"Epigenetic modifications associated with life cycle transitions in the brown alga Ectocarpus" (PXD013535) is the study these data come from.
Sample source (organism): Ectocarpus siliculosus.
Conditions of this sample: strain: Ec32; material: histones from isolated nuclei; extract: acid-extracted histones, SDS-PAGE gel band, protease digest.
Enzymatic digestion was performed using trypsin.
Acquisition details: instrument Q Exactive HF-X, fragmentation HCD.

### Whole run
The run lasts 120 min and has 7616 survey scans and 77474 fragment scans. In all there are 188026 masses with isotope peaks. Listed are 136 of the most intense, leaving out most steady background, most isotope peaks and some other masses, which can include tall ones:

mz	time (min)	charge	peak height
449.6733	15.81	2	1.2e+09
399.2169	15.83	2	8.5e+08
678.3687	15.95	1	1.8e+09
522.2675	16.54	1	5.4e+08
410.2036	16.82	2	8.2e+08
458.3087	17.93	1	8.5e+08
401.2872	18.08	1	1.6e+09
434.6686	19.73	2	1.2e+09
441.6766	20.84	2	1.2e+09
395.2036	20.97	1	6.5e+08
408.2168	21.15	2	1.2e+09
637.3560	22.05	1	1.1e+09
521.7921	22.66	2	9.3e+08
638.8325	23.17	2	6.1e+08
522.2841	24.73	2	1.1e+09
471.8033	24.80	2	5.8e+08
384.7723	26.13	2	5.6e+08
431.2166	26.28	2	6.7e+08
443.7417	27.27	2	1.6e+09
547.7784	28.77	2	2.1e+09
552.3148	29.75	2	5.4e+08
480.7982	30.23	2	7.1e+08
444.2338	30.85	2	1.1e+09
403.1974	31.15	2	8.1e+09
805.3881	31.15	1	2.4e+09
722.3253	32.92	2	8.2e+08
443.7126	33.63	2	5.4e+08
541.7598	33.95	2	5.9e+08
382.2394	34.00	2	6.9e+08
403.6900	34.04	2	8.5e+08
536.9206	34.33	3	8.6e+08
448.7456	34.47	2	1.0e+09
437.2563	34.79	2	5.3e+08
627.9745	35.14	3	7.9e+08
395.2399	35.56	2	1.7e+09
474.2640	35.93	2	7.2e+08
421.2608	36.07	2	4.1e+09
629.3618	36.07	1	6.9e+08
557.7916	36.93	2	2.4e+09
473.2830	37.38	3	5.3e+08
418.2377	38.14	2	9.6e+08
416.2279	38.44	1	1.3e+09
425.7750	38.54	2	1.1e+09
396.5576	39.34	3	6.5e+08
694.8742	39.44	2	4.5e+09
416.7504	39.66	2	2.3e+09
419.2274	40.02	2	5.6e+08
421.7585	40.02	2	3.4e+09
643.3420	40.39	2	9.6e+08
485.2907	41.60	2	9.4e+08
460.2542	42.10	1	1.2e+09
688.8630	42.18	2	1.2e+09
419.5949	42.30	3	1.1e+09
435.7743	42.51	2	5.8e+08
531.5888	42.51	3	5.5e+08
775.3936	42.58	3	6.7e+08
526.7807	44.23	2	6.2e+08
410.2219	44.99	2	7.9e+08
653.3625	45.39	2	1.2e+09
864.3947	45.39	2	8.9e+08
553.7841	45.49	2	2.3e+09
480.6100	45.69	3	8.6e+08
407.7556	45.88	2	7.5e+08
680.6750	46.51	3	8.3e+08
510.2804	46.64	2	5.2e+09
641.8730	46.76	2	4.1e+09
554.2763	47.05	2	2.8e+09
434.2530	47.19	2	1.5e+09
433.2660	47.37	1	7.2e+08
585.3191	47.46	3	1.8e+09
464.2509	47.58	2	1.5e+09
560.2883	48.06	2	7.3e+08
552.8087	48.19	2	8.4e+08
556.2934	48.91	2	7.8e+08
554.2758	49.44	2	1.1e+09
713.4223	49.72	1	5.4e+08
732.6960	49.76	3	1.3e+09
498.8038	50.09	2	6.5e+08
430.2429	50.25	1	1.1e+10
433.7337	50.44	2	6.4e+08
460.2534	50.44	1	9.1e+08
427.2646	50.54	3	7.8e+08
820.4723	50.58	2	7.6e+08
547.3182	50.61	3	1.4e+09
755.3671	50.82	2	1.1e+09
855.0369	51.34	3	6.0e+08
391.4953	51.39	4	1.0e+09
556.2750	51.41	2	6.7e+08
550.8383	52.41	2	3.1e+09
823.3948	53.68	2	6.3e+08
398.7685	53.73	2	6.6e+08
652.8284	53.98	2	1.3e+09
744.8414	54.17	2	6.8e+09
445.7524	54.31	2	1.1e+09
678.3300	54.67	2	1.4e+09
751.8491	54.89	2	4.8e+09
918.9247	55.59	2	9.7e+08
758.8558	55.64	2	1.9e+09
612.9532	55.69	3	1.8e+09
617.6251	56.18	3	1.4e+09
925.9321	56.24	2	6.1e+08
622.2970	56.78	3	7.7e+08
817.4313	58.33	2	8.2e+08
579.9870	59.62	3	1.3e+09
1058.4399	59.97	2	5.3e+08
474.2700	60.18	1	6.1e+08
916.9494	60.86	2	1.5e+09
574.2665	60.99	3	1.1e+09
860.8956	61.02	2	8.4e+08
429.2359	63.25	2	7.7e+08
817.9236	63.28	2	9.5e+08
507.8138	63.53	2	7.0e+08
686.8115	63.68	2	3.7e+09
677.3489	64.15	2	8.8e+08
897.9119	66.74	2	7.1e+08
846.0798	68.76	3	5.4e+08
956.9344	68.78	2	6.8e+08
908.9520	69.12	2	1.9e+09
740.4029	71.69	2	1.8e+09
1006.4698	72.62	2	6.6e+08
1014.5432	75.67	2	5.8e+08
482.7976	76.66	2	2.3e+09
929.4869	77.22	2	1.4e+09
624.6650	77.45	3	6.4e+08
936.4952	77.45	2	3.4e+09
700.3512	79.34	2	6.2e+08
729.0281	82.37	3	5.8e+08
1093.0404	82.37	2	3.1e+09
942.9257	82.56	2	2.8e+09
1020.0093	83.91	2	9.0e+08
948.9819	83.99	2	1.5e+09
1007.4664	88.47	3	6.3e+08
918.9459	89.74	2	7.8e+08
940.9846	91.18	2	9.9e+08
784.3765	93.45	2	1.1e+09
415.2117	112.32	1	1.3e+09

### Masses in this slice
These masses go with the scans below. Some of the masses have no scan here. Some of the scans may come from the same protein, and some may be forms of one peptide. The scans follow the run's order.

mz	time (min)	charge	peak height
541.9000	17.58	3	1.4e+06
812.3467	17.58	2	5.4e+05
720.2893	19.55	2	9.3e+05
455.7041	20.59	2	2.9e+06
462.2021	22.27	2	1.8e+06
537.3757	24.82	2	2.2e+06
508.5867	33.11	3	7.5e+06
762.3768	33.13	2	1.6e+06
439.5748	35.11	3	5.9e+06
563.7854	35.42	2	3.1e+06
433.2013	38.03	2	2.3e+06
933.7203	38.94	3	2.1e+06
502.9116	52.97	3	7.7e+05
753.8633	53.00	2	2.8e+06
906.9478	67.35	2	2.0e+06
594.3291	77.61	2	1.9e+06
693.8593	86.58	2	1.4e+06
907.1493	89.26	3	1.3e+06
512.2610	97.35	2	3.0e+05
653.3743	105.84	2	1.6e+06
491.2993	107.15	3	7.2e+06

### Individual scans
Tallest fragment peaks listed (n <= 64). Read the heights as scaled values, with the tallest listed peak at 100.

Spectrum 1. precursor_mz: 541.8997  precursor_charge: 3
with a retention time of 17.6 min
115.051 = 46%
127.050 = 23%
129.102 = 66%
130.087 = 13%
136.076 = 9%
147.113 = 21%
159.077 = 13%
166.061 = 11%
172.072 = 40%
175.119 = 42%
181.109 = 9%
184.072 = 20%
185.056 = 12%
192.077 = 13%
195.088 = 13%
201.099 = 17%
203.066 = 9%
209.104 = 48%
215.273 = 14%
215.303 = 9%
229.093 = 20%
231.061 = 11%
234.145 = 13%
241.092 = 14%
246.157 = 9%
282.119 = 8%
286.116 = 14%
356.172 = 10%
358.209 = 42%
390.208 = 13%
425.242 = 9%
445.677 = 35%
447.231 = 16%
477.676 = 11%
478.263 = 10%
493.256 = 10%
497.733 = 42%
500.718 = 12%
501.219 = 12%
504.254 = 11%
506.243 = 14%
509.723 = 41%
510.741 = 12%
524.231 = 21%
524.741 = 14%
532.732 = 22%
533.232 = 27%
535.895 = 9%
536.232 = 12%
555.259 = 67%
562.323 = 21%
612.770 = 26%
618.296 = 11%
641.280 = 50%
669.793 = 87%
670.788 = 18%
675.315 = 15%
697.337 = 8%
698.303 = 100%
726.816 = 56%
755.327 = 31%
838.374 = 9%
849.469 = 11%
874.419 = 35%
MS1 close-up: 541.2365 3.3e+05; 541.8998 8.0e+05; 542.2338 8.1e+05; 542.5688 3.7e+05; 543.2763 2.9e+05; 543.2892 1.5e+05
Leading candidate: GGGGGGGDDRYGGGGGGASR (confidence 0.99)
Protein: Eukaryotic translation initiation factor 3 subunit A (EIF3a, D7FZL6)
What each peak is: 698.303 (y16++), 669.793 (y15++), 555.259 (y12++), 726.816 (y17++), 641.280 (y14++), 115.051 (b2), 175.119 (y1), 172.072 (b3), 755.327 (y18++), 612.770 (y13++), 229.093 (b4), 201.099 (a4), 447.231 (y5), 675.315 (y9), 286.116 (b5), 159.077 (int. AS), 390.208 (y4), 536.232 (parent-H2O+++ M+1), 504.254 (y6), 231.061 (int. DD), 618.296 (y8), 838.374 (y10), 136.076 (Imm-Y), 203.066 (int. DD-CO), 535.895 (parent-H2O+++)

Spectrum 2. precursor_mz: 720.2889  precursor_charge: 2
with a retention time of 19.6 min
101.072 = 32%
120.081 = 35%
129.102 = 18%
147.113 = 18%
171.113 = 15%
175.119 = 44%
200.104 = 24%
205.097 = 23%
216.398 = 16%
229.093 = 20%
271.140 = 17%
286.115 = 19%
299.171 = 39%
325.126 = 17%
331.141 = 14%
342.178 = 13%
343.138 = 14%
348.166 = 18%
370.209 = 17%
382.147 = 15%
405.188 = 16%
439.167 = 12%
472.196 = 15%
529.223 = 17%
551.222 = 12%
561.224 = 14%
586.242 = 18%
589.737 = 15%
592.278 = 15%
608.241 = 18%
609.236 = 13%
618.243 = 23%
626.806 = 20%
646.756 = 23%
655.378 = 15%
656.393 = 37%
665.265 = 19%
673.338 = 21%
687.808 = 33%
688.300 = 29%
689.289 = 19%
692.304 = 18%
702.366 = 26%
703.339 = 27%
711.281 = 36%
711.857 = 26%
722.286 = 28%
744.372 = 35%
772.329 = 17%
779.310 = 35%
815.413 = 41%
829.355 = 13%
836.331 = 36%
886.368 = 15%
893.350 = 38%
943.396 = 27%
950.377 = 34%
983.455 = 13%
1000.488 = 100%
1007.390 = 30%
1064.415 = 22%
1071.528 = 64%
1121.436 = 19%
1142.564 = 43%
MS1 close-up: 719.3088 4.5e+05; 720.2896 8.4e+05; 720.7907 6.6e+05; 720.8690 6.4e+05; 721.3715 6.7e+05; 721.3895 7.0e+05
Leading candidate: FGGGGGGGGGGGGGGGM[Oxidation]DR (confidence 0.99)
Protein: Eukaryotic translation initiation factor 3 subunit A (EIF3a, D7FZL6)
What each peak is: 175.119 (y1), 893.350 (y11), 711.281 (parent-H2O++), 836.331 (y10), 120.081 (Imm-F), 779.310 (y9), 950.377 (y12), 1007.390 (y13), 722.286 (y8), 943.396 (y13-CH4SO), 618.243 (y17++), 205.097 (b2), 646.756 (y18++), 1064.415 (y14), 229.093 (int. GGGG), 665.265 (y7), 1121.436 (y15), 608.241 (y6), 586.242 (b9-H2O), 772.329 (y10-CH4SO), 529.223 (b8-H2O), 472.196 (b7-H2O), 886.368 (y12-CH4SO), 589.737 (y16++), 561.224 (y15++), 609.236 (y17-H2O++), 829.355 (y11-CH4SO), 551.222 (y5)
Likely co-fragmented peptide: VAQAAGQAAQQNQR/2 at m/z 720.87, with 171.113 (b2), 299.171 (b3), 370.209 (b4), 673.338 (y5), 744.372 (y6), 815.413 (y7), 1000.488 (y9), 1071.528 (y10), 1142.564 (y11)

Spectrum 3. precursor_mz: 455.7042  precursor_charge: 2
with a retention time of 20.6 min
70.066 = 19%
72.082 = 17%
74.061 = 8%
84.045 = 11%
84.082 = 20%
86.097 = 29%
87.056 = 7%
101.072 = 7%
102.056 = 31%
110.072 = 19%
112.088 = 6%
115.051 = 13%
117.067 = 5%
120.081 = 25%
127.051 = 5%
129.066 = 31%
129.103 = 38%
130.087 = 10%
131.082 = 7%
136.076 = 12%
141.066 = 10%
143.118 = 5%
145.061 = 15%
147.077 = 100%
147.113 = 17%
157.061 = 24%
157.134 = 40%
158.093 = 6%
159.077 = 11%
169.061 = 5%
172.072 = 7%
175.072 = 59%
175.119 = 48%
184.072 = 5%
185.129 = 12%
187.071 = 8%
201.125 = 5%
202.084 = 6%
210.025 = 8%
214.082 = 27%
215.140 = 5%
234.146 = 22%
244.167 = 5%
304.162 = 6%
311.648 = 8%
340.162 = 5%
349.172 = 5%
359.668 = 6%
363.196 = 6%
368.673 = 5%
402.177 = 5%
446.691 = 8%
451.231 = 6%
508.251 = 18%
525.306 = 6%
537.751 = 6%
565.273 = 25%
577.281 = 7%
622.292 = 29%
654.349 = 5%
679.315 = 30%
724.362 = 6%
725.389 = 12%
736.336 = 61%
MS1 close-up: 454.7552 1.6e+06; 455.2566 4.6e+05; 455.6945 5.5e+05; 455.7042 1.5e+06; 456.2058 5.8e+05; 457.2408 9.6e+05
Leading candidate: SSGGGGGFER (confidence 0.99)
Protein: Eukaryotic translation initiation factor 3 subunit A (EIF3a, D7FZL6)
What each peak is: 147.077 (a2), 736.336 (y8), 175.072 (b2), 175.119 (y1), 102.056 (Imm-E), 679.315 (y7), 622.292 (y6), 214.082 (b3-H2O), 120.081 (Imm-F), 565.273 (y5), 157.061 (b2-H2O), 508.251 (y4), 145.061 (int. SG), 115.051 (int. GG), 84.045 (Imm-E-H2O), 311.648 (y6++), 87.056 (int. GG-CO), 172.072 (int. GGG), 158.093 (y1-NH3), 359.668 (y8-H2O++), 451.231 (y3), 304.162 (y2), 112.088 (Imm-R-NH3), 202.084 (int. SGG), 127.051 (int. SG-H2O), 340.162 (y7++), 368.673 (y8++), 184.072 (int. SGG-H2O), 117.067 (int. SG-CO)

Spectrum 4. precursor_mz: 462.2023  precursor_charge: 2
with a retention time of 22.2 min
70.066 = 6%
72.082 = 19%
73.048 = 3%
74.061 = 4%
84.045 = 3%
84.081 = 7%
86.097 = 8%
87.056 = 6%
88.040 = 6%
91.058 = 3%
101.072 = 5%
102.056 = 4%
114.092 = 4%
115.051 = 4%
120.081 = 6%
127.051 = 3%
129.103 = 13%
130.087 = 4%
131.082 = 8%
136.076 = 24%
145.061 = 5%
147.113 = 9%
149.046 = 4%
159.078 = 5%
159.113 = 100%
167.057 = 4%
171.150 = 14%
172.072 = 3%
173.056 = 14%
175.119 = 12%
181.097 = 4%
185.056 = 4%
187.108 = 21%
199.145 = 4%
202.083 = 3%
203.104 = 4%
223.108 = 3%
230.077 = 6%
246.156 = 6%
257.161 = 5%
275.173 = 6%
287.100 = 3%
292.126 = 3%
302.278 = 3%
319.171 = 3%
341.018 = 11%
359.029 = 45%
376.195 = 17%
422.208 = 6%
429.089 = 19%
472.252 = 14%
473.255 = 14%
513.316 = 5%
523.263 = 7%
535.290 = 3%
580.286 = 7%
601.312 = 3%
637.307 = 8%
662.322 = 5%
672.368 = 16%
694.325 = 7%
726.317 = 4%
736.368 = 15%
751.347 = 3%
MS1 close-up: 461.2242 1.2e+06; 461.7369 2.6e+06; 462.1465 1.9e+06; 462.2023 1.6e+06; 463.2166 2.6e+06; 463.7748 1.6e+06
Leading candidate: DGGGGGFGGSR (confidence 0.99)
Protein: Eukaryotic translation initiation factor 3 subunit A (EIF3a, D7FZL6)
What each peak is: 376.195 (y4), 173.056 (b2), 175.119 (y1), 637.307 (y7), 580.286 (y6), 694.325 (y8), 523.263 (y5), 88.040 (a1), 230.077 (b3), 120.081 (Imm-F), 145.061 (a2), 202.083 (a3), 751.347 (y9), 287.100 (b4), 319.171 (y3)
Likely co-fragmented peptide: SVSNIM[Oxidation]GAK/2 at m/z 461.74, with 147.113 (y1), 187.108 (b2), 275.173 (y3), 422.208 (y4), 535.290 (y5), 736.368 (y7)

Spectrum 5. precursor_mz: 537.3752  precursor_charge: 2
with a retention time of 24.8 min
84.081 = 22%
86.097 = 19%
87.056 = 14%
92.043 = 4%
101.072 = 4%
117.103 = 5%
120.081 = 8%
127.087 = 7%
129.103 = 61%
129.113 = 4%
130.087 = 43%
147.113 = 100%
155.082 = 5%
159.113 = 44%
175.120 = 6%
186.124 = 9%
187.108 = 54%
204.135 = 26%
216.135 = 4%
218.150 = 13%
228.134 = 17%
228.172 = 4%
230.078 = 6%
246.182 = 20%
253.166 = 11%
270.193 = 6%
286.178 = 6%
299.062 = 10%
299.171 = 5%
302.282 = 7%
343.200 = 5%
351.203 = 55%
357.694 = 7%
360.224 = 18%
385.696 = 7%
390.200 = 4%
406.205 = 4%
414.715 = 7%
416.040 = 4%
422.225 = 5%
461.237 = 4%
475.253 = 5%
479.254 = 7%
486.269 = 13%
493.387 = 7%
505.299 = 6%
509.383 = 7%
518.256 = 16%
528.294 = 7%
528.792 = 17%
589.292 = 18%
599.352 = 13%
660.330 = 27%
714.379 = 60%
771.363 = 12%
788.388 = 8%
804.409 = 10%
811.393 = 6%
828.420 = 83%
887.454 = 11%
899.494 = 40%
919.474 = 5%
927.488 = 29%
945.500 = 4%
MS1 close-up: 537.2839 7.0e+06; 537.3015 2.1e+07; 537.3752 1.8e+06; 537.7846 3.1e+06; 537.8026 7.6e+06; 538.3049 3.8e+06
Leading candidate: no confident match
A peptide near this m/z would explain some peaks: SVVQAAGAGDAK/2 at m/z 537.28, with 147.113 (y1), 187.108 (b2), 218.150 (y2), 286.178 (b3), 390.200 (y4), 461.237 (y5), 518.256 (y6), 589.292 (y7), 660.330 (y8), 788.388 (y9), 887.454 (y10)

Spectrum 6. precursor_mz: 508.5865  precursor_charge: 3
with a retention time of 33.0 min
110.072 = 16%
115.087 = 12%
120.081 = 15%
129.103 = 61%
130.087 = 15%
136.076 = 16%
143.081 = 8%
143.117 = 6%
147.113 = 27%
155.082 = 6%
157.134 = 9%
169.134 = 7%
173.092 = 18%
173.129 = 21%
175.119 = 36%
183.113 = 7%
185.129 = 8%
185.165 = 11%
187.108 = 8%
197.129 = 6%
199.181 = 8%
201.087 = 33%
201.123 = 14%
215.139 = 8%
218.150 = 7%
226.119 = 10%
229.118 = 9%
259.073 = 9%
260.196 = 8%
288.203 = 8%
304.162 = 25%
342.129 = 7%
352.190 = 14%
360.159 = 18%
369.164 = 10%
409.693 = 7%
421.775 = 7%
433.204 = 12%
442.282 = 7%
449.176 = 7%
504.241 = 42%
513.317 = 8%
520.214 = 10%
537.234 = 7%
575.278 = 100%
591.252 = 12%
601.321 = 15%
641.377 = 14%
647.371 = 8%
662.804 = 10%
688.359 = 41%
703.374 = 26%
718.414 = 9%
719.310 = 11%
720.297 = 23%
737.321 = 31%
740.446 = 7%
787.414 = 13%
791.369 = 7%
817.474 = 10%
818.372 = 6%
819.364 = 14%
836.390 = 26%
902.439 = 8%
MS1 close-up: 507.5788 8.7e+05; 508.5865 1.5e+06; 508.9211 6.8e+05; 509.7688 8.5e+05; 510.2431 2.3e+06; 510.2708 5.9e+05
Leading candidate: QAEHAAEVIAAEER (confidence 0.99)
Protein: Eukaryotic translation initiation factor 3 subunit A (EIF3a, D7FZL6)
What each peak is: 575.278 (y5), 504.241 (y4), 688.359 (y6), 175.119 (y1), 201.087 (int. AE), 737.321 (b7), 836.390 (b8), 304.162 (y2), 720.297 (b7-NH3), 360.159 (b7-H2O++), 173.092 (int. AE-CO), 110.072 (Imm-H), 201.123 (int. EV-CO), 819.364 (b8-NH3), 591.252 (b6-NH3), 433.204 (y3), 115.087 (int. AA-CO), 719.310 (b7-H2O), 520.214 (b5-NH3), 369.164 (b7++), 229.118 (int. EV), 157.134 (int. IA-CO), 185.129 (int. IA), 143.081 (int. AA), 409.693 (b8-H2O++), 449.176 (b4-NH3), 818.372 (b8-H2O)

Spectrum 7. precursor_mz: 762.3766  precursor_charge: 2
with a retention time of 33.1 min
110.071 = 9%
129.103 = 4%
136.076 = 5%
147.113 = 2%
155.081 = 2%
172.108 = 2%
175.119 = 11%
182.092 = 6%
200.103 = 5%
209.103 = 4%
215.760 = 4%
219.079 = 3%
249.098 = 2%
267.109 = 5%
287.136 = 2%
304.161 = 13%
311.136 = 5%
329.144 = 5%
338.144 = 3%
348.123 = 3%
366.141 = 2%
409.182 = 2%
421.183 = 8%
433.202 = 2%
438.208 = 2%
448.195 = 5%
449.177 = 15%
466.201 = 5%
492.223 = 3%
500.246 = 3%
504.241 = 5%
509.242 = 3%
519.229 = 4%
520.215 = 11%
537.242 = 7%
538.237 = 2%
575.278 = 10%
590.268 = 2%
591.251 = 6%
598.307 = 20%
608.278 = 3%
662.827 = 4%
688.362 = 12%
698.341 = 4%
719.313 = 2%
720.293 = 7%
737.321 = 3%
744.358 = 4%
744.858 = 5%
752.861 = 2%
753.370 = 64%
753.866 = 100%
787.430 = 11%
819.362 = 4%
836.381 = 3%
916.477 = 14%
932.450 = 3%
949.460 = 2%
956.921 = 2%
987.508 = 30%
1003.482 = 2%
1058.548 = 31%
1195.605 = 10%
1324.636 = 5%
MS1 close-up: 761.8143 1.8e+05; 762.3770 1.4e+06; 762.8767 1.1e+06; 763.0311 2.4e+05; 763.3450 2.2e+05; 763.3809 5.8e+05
The same neutral mass as scan 6, at another charge and at about the same time. The peaks in common include scan 6's b7, b8, y1, y2, y3, y4, y5 and y6.
Leading candidate: QAEHAAEVIAAEER (confidence 0.99)
Protein: Eukaryotic translation initiation factor 3 subunit A (EIF3a, D7FZL6)
What each peak is: 753.866 (parent-NH3++), 753.370 (parent-H2O++), 1058.548 (y10), 987.508 (y9), 598.307 (y11++), 449.177 (b4-NH3), 916.477 (y8), 304.161 (y2), 688.362 (y6), 175.119 (y1), 787.430 (y7), 520.215 (b5-NH3), 575.278 (y5), 1195.605 (y11), 110.071 (Imm-H), 537.242 (b5), 720.293 (b7-NH3), 591.251 (b6-NH3), 182.092 (b2-H2O), 329.144 (b3), 311.136 (b3-H2O), 200.103 (b2), 504.241 (y4), 448.195 (b4-H2O), 466.201 (b4), 267.109 (int. EH), 662.827 (y12++), 519.229 (b5-H2O), 209.103 (int. HA), 698.341 (y13++), 819.362 (b8-NH3), 338.144 (int. AEH), 509.242 (a5), 932.450 (b9-NH3), 608.278 (b6), 737.321 (b7), 836.381 (b8), 172.108 (a2), 249.098 (int. EH-H2O), 433.202 (y3), 438.208 (a4), 1003.482 (b10-NH3), 409.182 (int. AEHA), 590.268 (b6-H2O), 287.136 (y2-NH3), 719.313 (b7-H2O)

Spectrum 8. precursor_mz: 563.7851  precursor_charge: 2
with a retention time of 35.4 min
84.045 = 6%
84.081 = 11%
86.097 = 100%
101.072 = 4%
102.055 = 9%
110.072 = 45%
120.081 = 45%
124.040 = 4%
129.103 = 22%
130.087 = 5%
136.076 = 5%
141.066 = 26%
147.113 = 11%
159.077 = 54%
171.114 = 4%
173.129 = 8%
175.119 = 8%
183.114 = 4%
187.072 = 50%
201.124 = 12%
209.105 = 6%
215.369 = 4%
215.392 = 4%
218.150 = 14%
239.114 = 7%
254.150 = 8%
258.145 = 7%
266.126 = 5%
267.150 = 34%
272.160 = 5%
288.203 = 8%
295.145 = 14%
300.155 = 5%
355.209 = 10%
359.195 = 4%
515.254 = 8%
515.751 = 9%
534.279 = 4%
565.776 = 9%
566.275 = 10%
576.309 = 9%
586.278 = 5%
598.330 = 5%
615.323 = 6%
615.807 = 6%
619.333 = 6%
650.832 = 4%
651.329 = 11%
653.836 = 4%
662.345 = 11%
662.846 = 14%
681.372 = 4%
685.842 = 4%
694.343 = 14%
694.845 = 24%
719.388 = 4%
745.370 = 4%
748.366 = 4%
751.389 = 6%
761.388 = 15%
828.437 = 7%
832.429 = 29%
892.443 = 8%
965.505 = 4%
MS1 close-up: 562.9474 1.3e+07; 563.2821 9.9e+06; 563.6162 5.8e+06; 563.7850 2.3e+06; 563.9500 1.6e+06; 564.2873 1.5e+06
Leading candidate: FFAGQTTAAGR (confidence 0.90)
Protein: proton-translocating NAD(P)(+) transhydrogenase (Esi_0002_0232, D7FQ93)
What each peak is: 120.081 (Imm-F), 267.150 (a2), 832.429 (y9), 761.388 (y8), 295.145 (b2), 576.309 (y6), 175.119 (y1), 84.045 (Imm-Q-NH3), 101.072 (Imm-Q)
Likely co-fragmented peptide: GEISAVTHFM[Oxidation]TAAHAK/3 at m/z 562.95, with 147.113 (y1), 187.072 (b2), 218.150 (y2), 300.155 (b3), 355.209 (y3), 598.330 (y6), 745.370 (y7)

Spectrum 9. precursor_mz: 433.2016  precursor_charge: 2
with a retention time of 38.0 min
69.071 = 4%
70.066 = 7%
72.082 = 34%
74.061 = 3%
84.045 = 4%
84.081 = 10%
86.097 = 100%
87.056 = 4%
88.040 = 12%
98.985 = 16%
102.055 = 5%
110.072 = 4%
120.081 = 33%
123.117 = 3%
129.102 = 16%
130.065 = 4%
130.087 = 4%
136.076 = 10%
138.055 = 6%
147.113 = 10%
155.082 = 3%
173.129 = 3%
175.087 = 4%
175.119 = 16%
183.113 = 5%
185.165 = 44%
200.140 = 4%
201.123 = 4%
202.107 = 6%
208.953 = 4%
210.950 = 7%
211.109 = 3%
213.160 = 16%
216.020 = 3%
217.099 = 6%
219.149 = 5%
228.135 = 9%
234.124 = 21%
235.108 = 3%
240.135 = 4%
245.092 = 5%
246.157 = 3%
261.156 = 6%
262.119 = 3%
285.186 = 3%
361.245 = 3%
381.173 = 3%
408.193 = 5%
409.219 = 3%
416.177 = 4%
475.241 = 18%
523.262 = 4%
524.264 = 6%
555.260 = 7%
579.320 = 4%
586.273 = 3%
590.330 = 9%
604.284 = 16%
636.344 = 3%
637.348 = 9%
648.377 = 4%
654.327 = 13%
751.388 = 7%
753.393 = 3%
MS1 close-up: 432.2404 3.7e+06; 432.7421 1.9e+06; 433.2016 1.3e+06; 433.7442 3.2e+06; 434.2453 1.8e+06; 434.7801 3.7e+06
Leading candidate: NFEGGWR (confidence 0.30)
Protein: Eukaryotic translation initiation factor 3 subunit A (EIF3a, D7FZL6), if the peptide is right
What each peak is: 120.081 (Imm-F), 234.124 (a2), 475.241 (y4), 175.119 (y1), 604.284 (y5), 245.092 (b2-NH3), 102.055 (Imm-E), 87.056 (a1), 84.045 (Imm-E-H2O), 262.119 (b2), 586.273 (y5-H2O)

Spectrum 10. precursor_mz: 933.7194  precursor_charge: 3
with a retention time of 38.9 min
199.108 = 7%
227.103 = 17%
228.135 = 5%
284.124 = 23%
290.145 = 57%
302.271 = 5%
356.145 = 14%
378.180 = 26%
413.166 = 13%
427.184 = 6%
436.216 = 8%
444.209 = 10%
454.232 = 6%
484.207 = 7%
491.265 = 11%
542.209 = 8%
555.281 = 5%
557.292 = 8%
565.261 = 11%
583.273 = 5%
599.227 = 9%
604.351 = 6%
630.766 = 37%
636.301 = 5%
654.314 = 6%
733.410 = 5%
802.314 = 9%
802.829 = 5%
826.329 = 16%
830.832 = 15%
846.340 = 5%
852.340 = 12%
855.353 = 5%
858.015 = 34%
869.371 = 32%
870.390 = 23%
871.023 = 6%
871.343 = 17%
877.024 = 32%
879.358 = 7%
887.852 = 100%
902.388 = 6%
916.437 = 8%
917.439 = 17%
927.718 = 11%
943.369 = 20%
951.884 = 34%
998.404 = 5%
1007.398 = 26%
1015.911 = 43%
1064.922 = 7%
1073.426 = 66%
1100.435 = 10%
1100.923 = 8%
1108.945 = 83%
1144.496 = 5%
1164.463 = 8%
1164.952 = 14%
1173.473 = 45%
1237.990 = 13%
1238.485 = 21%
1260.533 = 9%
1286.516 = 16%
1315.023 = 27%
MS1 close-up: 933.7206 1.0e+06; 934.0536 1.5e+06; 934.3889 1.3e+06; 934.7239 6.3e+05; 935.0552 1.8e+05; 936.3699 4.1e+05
Leading candidate: GLGPEEADQQGGGGGNDYRDSNGYDDR (confidence 0.99)
Protein: Eukaryotic translation initiation factor 3 subunit A (EIF3a, D7FZL6)
What each peak is: 887.852 (y17++), 1108.945 (y21++), 1073.426 (y20++), 290.145 (y2), 1173.473 (y22++), 1015.911 (y19++), 630.766 (y10++), 951.884 (y18++), 858.015 (y24+++), 877.024 (y25+++), 1315.023 (y25++), 1007.398 (y19-NH3++), 284.124 (int. GPE), 1238.485 (y23++ M+1), 943.369 (y18-NH3++), 227.103 (int. PE), 1286.516 (y24++), 826.329 (y7), 830.832 (y15++), 1164.952 (y22-NH3++), 356.145 (int. PEE), 413.166 (int. GPEE), 1237.990 (y23++), 927.718 (parent-H2O+++), 565.261 (b6-H2O), 1100.435 (y21-NH3++), 802.314 (y14++), 1260.533 (y10), 1164.463 (y22-H2O++), 542.209 (int. PEEAD), 436.216 (b5-H2O), 1064.922 (y20-NH3++), 199.108 (int. PE-CO), 654.314 (b7), 427.184 (int. PEEA), 454.232 (b5), 228.135 (b3), 583.273 (b6), 555.281 (a6), 636.301 (b7-H2O)

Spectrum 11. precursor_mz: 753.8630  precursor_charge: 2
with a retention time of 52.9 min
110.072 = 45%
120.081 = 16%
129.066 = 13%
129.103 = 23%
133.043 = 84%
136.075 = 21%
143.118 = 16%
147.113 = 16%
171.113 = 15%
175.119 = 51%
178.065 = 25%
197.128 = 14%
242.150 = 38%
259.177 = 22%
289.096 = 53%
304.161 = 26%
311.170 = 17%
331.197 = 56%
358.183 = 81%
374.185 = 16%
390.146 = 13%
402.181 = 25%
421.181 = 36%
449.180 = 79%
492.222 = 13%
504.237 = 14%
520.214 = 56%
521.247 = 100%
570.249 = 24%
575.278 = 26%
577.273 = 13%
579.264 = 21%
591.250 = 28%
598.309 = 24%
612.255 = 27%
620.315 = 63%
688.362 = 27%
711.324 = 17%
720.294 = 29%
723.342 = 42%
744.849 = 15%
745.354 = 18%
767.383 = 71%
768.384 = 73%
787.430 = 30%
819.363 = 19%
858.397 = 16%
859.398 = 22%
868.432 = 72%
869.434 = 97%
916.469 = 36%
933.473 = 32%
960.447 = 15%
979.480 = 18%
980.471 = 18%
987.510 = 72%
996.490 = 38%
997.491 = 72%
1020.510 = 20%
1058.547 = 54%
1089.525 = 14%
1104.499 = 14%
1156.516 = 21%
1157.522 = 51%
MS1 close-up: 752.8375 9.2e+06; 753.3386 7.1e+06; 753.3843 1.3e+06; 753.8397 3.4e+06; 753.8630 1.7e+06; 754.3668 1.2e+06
Compared with scan 6, the neutral mass is about 17.03 Da lighter. Shared peaks include scan 6's y1, y2, y4, y5 and y6. Shifted by that mass: that scan's b7 to 720.294, b8 to 819.363.
Leading candidate: [Gln->pyro-Glu]-QAEHAAEVIAAEER (confidence 0.99)
Protein: Eukaryotic translation initiation factor 3 subunit A (EIF3a, D7FZL6)
What each peak is: 449.180 (b4), 987.510 (y9), 520.214 (b5), 1058.547 (y10), 175.119 (y1), 110.072 (Imm-H), 916.469 (y8), 421.181 (a4), 787.430 (y7), 720.294 (b7), 591.250 (b6), 688.362 (y6), 304.161 (y2), 575.278 (y5), 598.309 (y11++), 819.363 (b8), 745.354 (parent-NH3++), 744.849 (parent-H2O++), 504.237 (y4), 492.222 (a5)

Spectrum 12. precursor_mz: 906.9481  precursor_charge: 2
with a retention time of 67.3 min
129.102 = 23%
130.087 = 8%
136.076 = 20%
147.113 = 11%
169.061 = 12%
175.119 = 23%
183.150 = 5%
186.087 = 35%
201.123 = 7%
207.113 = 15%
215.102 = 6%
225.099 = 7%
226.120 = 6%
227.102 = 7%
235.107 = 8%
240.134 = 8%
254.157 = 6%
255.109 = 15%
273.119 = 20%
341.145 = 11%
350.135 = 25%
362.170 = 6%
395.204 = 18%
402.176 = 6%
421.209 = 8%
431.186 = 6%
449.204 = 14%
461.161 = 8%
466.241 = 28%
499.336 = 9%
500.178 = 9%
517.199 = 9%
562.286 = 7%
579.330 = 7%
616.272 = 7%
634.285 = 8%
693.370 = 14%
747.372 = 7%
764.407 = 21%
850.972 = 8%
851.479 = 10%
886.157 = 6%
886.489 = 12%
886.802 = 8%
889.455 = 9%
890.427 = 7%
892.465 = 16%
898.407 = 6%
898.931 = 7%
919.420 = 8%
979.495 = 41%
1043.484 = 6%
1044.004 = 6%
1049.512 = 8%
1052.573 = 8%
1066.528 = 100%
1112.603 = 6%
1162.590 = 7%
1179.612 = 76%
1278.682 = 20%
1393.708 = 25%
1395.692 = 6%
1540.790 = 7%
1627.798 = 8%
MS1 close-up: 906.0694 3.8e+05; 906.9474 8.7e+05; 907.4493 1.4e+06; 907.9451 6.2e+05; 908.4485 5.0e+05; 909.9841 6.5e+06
Leading candidate: GQSFDVLSSQANIAGYR (confidence 0.99)
Protein: proton-translocating NAD(P)(+) transhydrogenase (Esi_0002_0232, D7FQ93)
What each peak is: 1066.528 (y10), 1179.612 (y11), 979.495 (y9), 186.087 (b2), 466.241 (y4), 350.135 (int. SFD), 1393.708 (y13), 175.119 (y1), 764.407 (y7), 1278.682 (y12), 136.076 (Imm-Y), 273.119 (b3), 395.204 (y3), 892.465 (y8), 207.113 (int. SF-CO), 255.109 (b3-H2O), 693.370 (y6), 449.204 (int. SFDV), 169.061 (b2-NH3), 235.107 (int. SF), 1049.512 (y10-NH3), 634.285 (b6), 1627.798 (y15), 579.330 (y5), 616.272 (b6-H2O), 747.372 (b7), 1540.790 (y14), 1162.590 (y11-NH3), 201.123 (int. LS), 215.102 (int. DV), 402.176 (b4-H2O), 362.170 (int. FDV)

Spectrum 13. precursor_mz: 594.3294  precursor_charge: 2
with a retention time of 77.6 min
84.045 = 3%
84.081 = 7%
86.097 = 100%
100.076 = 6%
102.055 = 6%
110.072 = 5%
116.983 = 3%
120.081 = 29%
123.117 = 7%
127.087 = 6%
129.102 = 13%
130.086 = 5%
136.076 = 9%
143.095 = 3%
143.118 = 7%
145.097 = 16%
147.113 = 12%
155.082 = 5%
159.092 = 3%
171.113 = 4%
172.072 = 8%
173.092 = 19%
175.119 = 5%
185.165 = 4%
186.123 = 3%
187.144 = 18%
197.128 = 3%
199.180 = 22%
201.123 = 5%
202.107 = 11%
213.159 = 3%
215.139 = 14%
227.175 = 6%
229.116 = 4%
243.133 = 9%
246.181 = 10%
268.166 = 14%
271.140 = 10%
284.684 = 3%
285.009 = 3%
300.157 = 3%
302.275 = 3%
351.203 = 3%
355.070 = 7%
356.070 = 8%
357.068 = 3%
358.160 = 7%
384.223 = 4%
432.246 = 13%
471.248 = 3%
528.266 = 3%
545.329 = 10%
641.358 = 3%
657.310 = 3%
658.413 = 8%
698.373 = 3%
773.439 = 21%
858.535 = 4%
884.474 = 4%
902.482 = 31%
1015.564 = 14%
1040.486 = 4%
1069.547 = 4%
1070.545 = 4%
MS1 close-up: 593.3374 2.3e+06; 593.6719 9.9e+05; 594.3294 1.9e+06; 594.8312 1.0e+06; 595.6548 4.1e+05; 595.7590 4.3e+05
Leading candidate: ATIEDLLGEVK (confidence 0.99)
Protein: proton-translocating NAD(P)(+) transhydrogenase (Esi_0002_0232, D7FQ93)
What each peak is: 86.097 (Imm-L/I), 902.482 (y8), 199.180 (int. LL-CO), 773.439 (y7), 173.092 (b2), 187.144 (int. TI-CO), 145.097 (a2), 268.166 (b3-H2O), 1015.564 (y9), 215.139 (int. TI), 129.102 (y1-H2O), 432.246 (y4), 147.113 (y1), 545.329 (y5), 246.181 (y2), 243.133 (int. IE), 658.413 (y6), 358.160 (int. IED), 84.081 (Imm-K-NH3), 143.118 (int. LG-CO), 227.175 (int. LL), 102.055 (Imm-E), 155.082 (b2-H2O), 201.123 (int. DL-CO), 130.086 (y1-NH3), 884.474 (y8-H2O), 171.113 (int. LG), 229.116 (int. DL), 197.128 (int. TI-H2O), 84.045 (Imm-E-H2O), 300.157 (int. LGE), 471.248 (int. IEDL)

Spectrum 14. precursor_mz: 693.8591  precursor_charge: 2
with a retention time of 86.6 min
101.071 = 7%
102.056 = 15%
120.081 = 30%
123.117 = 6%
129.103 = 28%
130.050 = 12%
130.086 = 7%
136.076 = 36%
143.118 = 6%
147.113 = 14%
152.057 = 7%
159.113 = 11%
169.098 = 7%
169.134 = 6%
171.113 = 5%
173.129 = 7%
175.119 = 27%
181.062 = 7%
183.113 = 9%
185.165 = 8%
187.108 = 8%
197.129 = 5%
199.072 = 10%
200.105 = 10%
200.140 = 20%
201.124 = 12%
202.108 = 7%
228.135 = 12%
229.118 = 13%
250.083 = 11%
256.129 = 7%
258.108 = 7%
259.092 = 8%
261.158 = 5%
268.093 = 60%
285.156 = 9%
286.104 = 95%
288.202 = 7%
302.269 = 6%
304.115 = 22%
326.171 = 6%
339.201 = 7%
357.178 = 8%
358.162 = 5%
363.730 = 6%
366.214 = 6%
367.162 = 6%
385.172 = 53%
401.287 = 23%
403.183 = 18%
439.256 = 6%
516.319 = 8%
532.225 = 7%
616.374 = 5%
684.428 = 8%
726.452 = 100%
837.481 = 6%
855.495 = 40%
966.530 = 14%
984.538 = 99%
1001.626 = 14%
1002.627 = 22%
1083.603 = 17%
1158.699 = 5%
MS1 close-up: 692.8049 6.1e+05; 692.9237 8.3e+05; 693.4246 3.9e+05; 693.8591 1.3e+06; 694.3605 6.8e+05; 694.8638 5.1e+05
Leading candidate: [Acetyl]-SSSVEEPLDLIR (confidence 0.99)
Protein: U6 snRNA-associated Sm-like protein LSm3 (LSm3, D7FXS6)
What each peak is: 726.452 (y6), 984.538 (y8), 286.104 (b3-H2O), 385.172 (b4-H2O), 855.495 (y7), 175.119 (y1), 401.287 (y3), 304.115 (b3), 403.183 (b4), 1083.603 (y9), 102.056 (a1), 966.530 (y8-H2O), 229.118 (int. VE), 130.050 (b1), 201.124 (int. VE-CO), 159.113 (int. SV-CO), 199.072 (b2-H2O), 259.092 (int. EE), 187.108 (int. SV), 516.319 (y4), 532.225 (b5), 288.202 (y2), 169.098 (int. SV-H2O), 363.730 (y6++), 326.171 (int. PLD), 837.481 (y7-H2O), 439.256 (int. PLDL), 358.162 (int. VEE)

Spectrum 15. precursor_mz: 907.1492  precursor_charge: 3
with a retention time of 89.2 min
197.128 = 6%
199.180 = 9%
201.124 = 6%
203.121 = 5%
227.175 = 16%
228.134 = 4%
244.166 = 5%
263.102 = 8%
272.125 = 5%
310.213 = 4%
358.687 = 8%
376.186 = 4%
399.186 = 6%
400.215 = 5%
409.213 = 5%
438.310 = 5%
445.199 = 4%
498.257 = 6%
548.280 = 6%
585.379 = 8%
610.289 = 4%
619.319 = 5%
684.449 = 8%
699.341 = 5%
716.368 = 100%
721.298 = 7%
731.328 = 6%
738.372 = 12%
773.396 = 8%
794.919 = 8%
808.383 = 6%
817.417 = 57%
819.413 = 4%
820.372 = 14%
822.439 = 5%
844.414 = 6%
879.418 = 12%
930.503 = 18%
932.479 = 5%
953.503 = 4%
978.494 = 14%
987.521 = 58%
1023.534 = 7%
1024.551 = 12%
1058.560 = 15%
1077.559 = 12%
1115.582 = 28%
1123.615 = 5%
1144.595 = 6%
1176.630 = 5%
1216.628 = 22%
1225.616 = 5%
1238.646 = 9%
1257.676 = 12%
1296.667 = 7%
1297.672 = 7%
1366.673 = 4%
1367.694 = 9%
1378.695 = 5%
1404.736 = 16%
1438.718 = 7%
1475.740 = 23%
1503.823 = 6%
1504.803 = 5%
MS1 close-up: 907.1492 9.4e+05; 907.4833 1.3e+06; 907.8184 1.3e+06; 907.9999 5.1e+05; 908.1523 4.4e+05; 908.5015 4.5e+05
Leading candidate: FDLSEEVKPVLFVTGAGLTPAQASSR (confidence 0.99)
Protein: Thioredoxin domain-containing protein (Esi_0003_0097, D7FVX6)
What each peak is: 716.368 (y7), 987.521 (y10), 817.417 (y8), 1115.582 (y12), 1216.628 (y13), 930.503 (y9), 1404.736 (b12), 1058.560 (y11), 820.372 (b7), 1257.676 (b11), 358.687 (y7++), 263.102 (b2), 1297.672 (y14-H2O), 721.298 (b6), 201.124 (int. LS), 548.280 (y5), 1144.595 (b10), 197.128 (int. PV), 1503.823 (b13), 438.310 (int. KPVL), 409.213 (y8++), 619.319 (y6), 699.341 (y7-NH3), 822.439 (b15-H2O++), 376.186 (b3), 310.213 (int. PVL)

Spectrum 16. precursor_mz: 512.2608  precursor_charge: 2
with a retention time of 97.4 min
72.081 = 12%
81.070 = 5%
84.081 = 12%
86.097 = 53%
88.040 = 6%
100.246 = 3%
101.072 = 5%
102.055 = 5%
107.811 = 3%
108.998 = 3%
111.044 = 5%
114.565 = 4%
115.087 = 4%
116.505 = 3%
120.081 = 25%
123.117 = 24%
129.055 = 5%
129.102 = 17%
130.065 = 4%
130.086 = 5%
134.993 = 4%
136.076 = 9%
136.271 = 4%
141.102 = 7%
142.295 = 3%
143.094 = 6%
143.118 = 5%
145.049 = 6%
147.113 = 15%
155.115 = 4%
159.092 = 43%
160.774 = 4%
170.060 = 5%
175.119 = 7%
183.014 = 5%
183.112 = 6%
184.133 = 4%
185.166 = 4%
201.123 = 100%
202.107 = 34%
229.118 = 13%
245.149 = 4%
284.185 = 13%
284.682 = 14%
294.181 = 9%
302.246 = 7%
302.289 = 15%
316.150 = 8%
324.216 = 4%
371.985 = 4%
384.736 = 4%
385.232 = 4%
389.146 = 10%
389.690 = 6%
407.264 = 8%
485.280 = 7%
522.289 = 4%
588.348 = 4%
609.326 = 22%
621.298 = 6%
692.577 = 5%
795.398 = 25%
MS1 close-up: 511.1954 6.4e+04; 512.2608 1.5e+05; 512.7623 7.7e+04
Leading candidate: DLWSDLFK (confidence 0.99)
Protein: Trafficking protein particle complex 6B (Esi_0905_0002, D7G8M3)
What each peak is: 201.123 (a2), 86.097 (Imm-L/I), 159.092 (Imm-W), 795.398 (y6), 120.081 (Imm-F), 609.326 (y5), 129.102 (y1-H2O), 147.113 (y1), 229.118 (b2), 84.081 (Imm-K-NH3), 389.146 (int. WSD), 294.181 (y2), 316.150 (int. SDL), 407.264 (y3), 88.040 (a1), 389.690 (y6-NH3++), 130.086 (y1-NH3), 522.289 (y4)

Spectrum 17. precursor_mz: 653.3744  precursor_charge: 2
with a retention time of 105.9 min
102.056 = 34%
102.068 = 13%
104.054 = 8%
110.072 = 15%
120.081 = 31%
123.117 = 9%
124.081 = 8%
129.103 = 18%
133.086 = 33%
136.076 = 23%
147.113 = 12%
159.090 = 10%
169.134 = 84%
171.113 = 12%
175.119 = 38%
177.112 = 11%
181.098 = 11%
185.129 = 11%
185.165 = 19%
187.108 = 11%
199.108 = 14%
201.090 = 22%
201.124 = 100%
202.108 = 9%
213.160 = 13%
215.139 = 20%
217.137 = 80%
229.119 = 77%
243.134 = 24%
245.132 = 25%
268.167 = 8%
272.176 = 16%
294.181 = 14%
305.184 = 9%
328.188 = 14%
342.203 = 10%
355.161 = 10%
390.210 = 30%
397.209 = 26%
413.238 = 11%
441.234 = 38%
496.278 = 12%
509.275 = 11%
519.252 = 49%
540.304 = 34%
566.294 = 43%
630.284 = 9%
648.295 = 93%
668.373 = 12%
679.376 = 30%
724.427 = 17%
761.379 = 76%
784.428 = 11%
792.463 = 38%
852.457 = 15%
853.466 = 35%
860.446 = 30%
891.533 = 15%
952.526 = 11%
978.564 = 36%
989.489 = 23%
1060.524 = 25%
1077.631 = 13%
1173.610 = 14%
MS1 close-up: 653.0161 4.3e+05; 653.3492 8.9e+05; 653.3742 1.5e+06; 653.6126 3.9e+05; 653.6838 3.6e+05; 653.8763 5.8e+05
Leading candidate: DIVSVLLGGFGTK (confidence 0.99)
Protein: proton-translocating NAD(P)(+) transhydrogenase (Esi_0002_0232, D7FQ93)
What each peak is: 201.124 (a2), 229.119 (b2), 566.294 (y6), 792.463 (y8), 978.564 (y10), 120.081 (Imm-F), 679.376 (y7), 397.209 (b4-H2O), 129.103 (y1-H2O), 891.533 (y9), 328.188 (b3), 1077.631 (y11), 147.113 (y1), 496.278 (b5-H2O), 509.275 (y5), 305.184 (y3)

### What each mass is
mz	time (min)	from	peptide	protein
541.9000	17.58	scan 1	GGGGGGGDDRYGGGGGGASR	EIF3a
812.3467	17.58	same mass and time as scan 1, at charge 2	GGGGGGGDDRYGGGGGGASR	EIF3a
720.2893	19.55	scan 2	FGGGGGGGGGGGGGGGM[Oxidation]DR	EIF3a
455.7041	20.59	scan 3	SSGGGGGFER	EIF3a
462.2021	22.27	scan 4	DGGGGGFGGSR	EIF3a
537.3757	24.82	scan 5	unassigned	-
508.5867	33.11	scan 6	QAEHAAEVIAAEER	EIF3a
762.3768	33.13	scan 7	QAEHAAEVIAAEER	EIF3a
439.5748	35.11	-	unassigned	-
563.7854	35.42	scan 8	FFAGQTTAAGR	proton-translocating NAD(P)(+) transhydrogenase (D7FQ93)
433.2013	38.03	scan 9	NFEGGWR (only a guess)	EIF3a, if the peptide is right
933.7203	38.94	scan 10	GLGPEEADQQGGGGGNDYRDSNGYDDR	EIF3a
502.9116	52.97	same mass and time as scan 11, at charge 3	[Gln->pyro-Glu]-QAEHAAEVIAAEER	EIF3a
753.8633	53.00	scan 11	[Gln->pyro-Glu]-QAEHAAEVIAAEER	EIF3a
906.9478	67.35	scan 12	GQSFDVLSSQANIAGYR	proton-translocating NAD(P)(+) transhydrogenase (D7FQ93)
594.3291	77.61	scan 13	ATIEDLLGEVK	proton-translocating NAD(P)(+) transhydrogenase (D7FQ93)
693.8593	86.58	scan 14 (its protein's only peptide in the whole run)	[Acetyl]-SSSVEEPLDLIR	LSm3 (rests on one peptide)
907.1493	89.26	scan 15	FDLSEEVKPVLFVTGAGLTPAQASSR	Thioredoxin domain-containing protein (D7FVX6)
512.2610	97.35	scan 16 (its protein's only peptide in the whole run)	DLWSDLFK	Trafficking protein particle complex 6B (D7G8M3) (rests on one peptide)
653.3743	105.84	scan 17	DIVSVLLGGFGTK	proton-translocating NAD(P)(+) transhydrogenase (D7FQ93)
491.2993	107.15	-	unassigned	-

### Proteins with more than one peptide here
- Scans 1, 2, 3, 4, 6, 7, 10 and 11: 6 peptides of Eukaryotic translation initiation factor 3 subunit A (EIF3a, D7FZL6). These scans cover residues 770-783, 860-886, 899-918, 990-1008, 1020-1029 and 1080-1090 of its 1118 residues. Scan 9 may belong here too.
- Scans 8, 12, 13 and 17: 4 peptides of proton-translocating NAD(P)(+) transhydrogenase (Esi_0002_0232, D7FQ93). These scans cover residues 215-231, 243-253, 962-974 and 1150-1160 of its 1166 residues.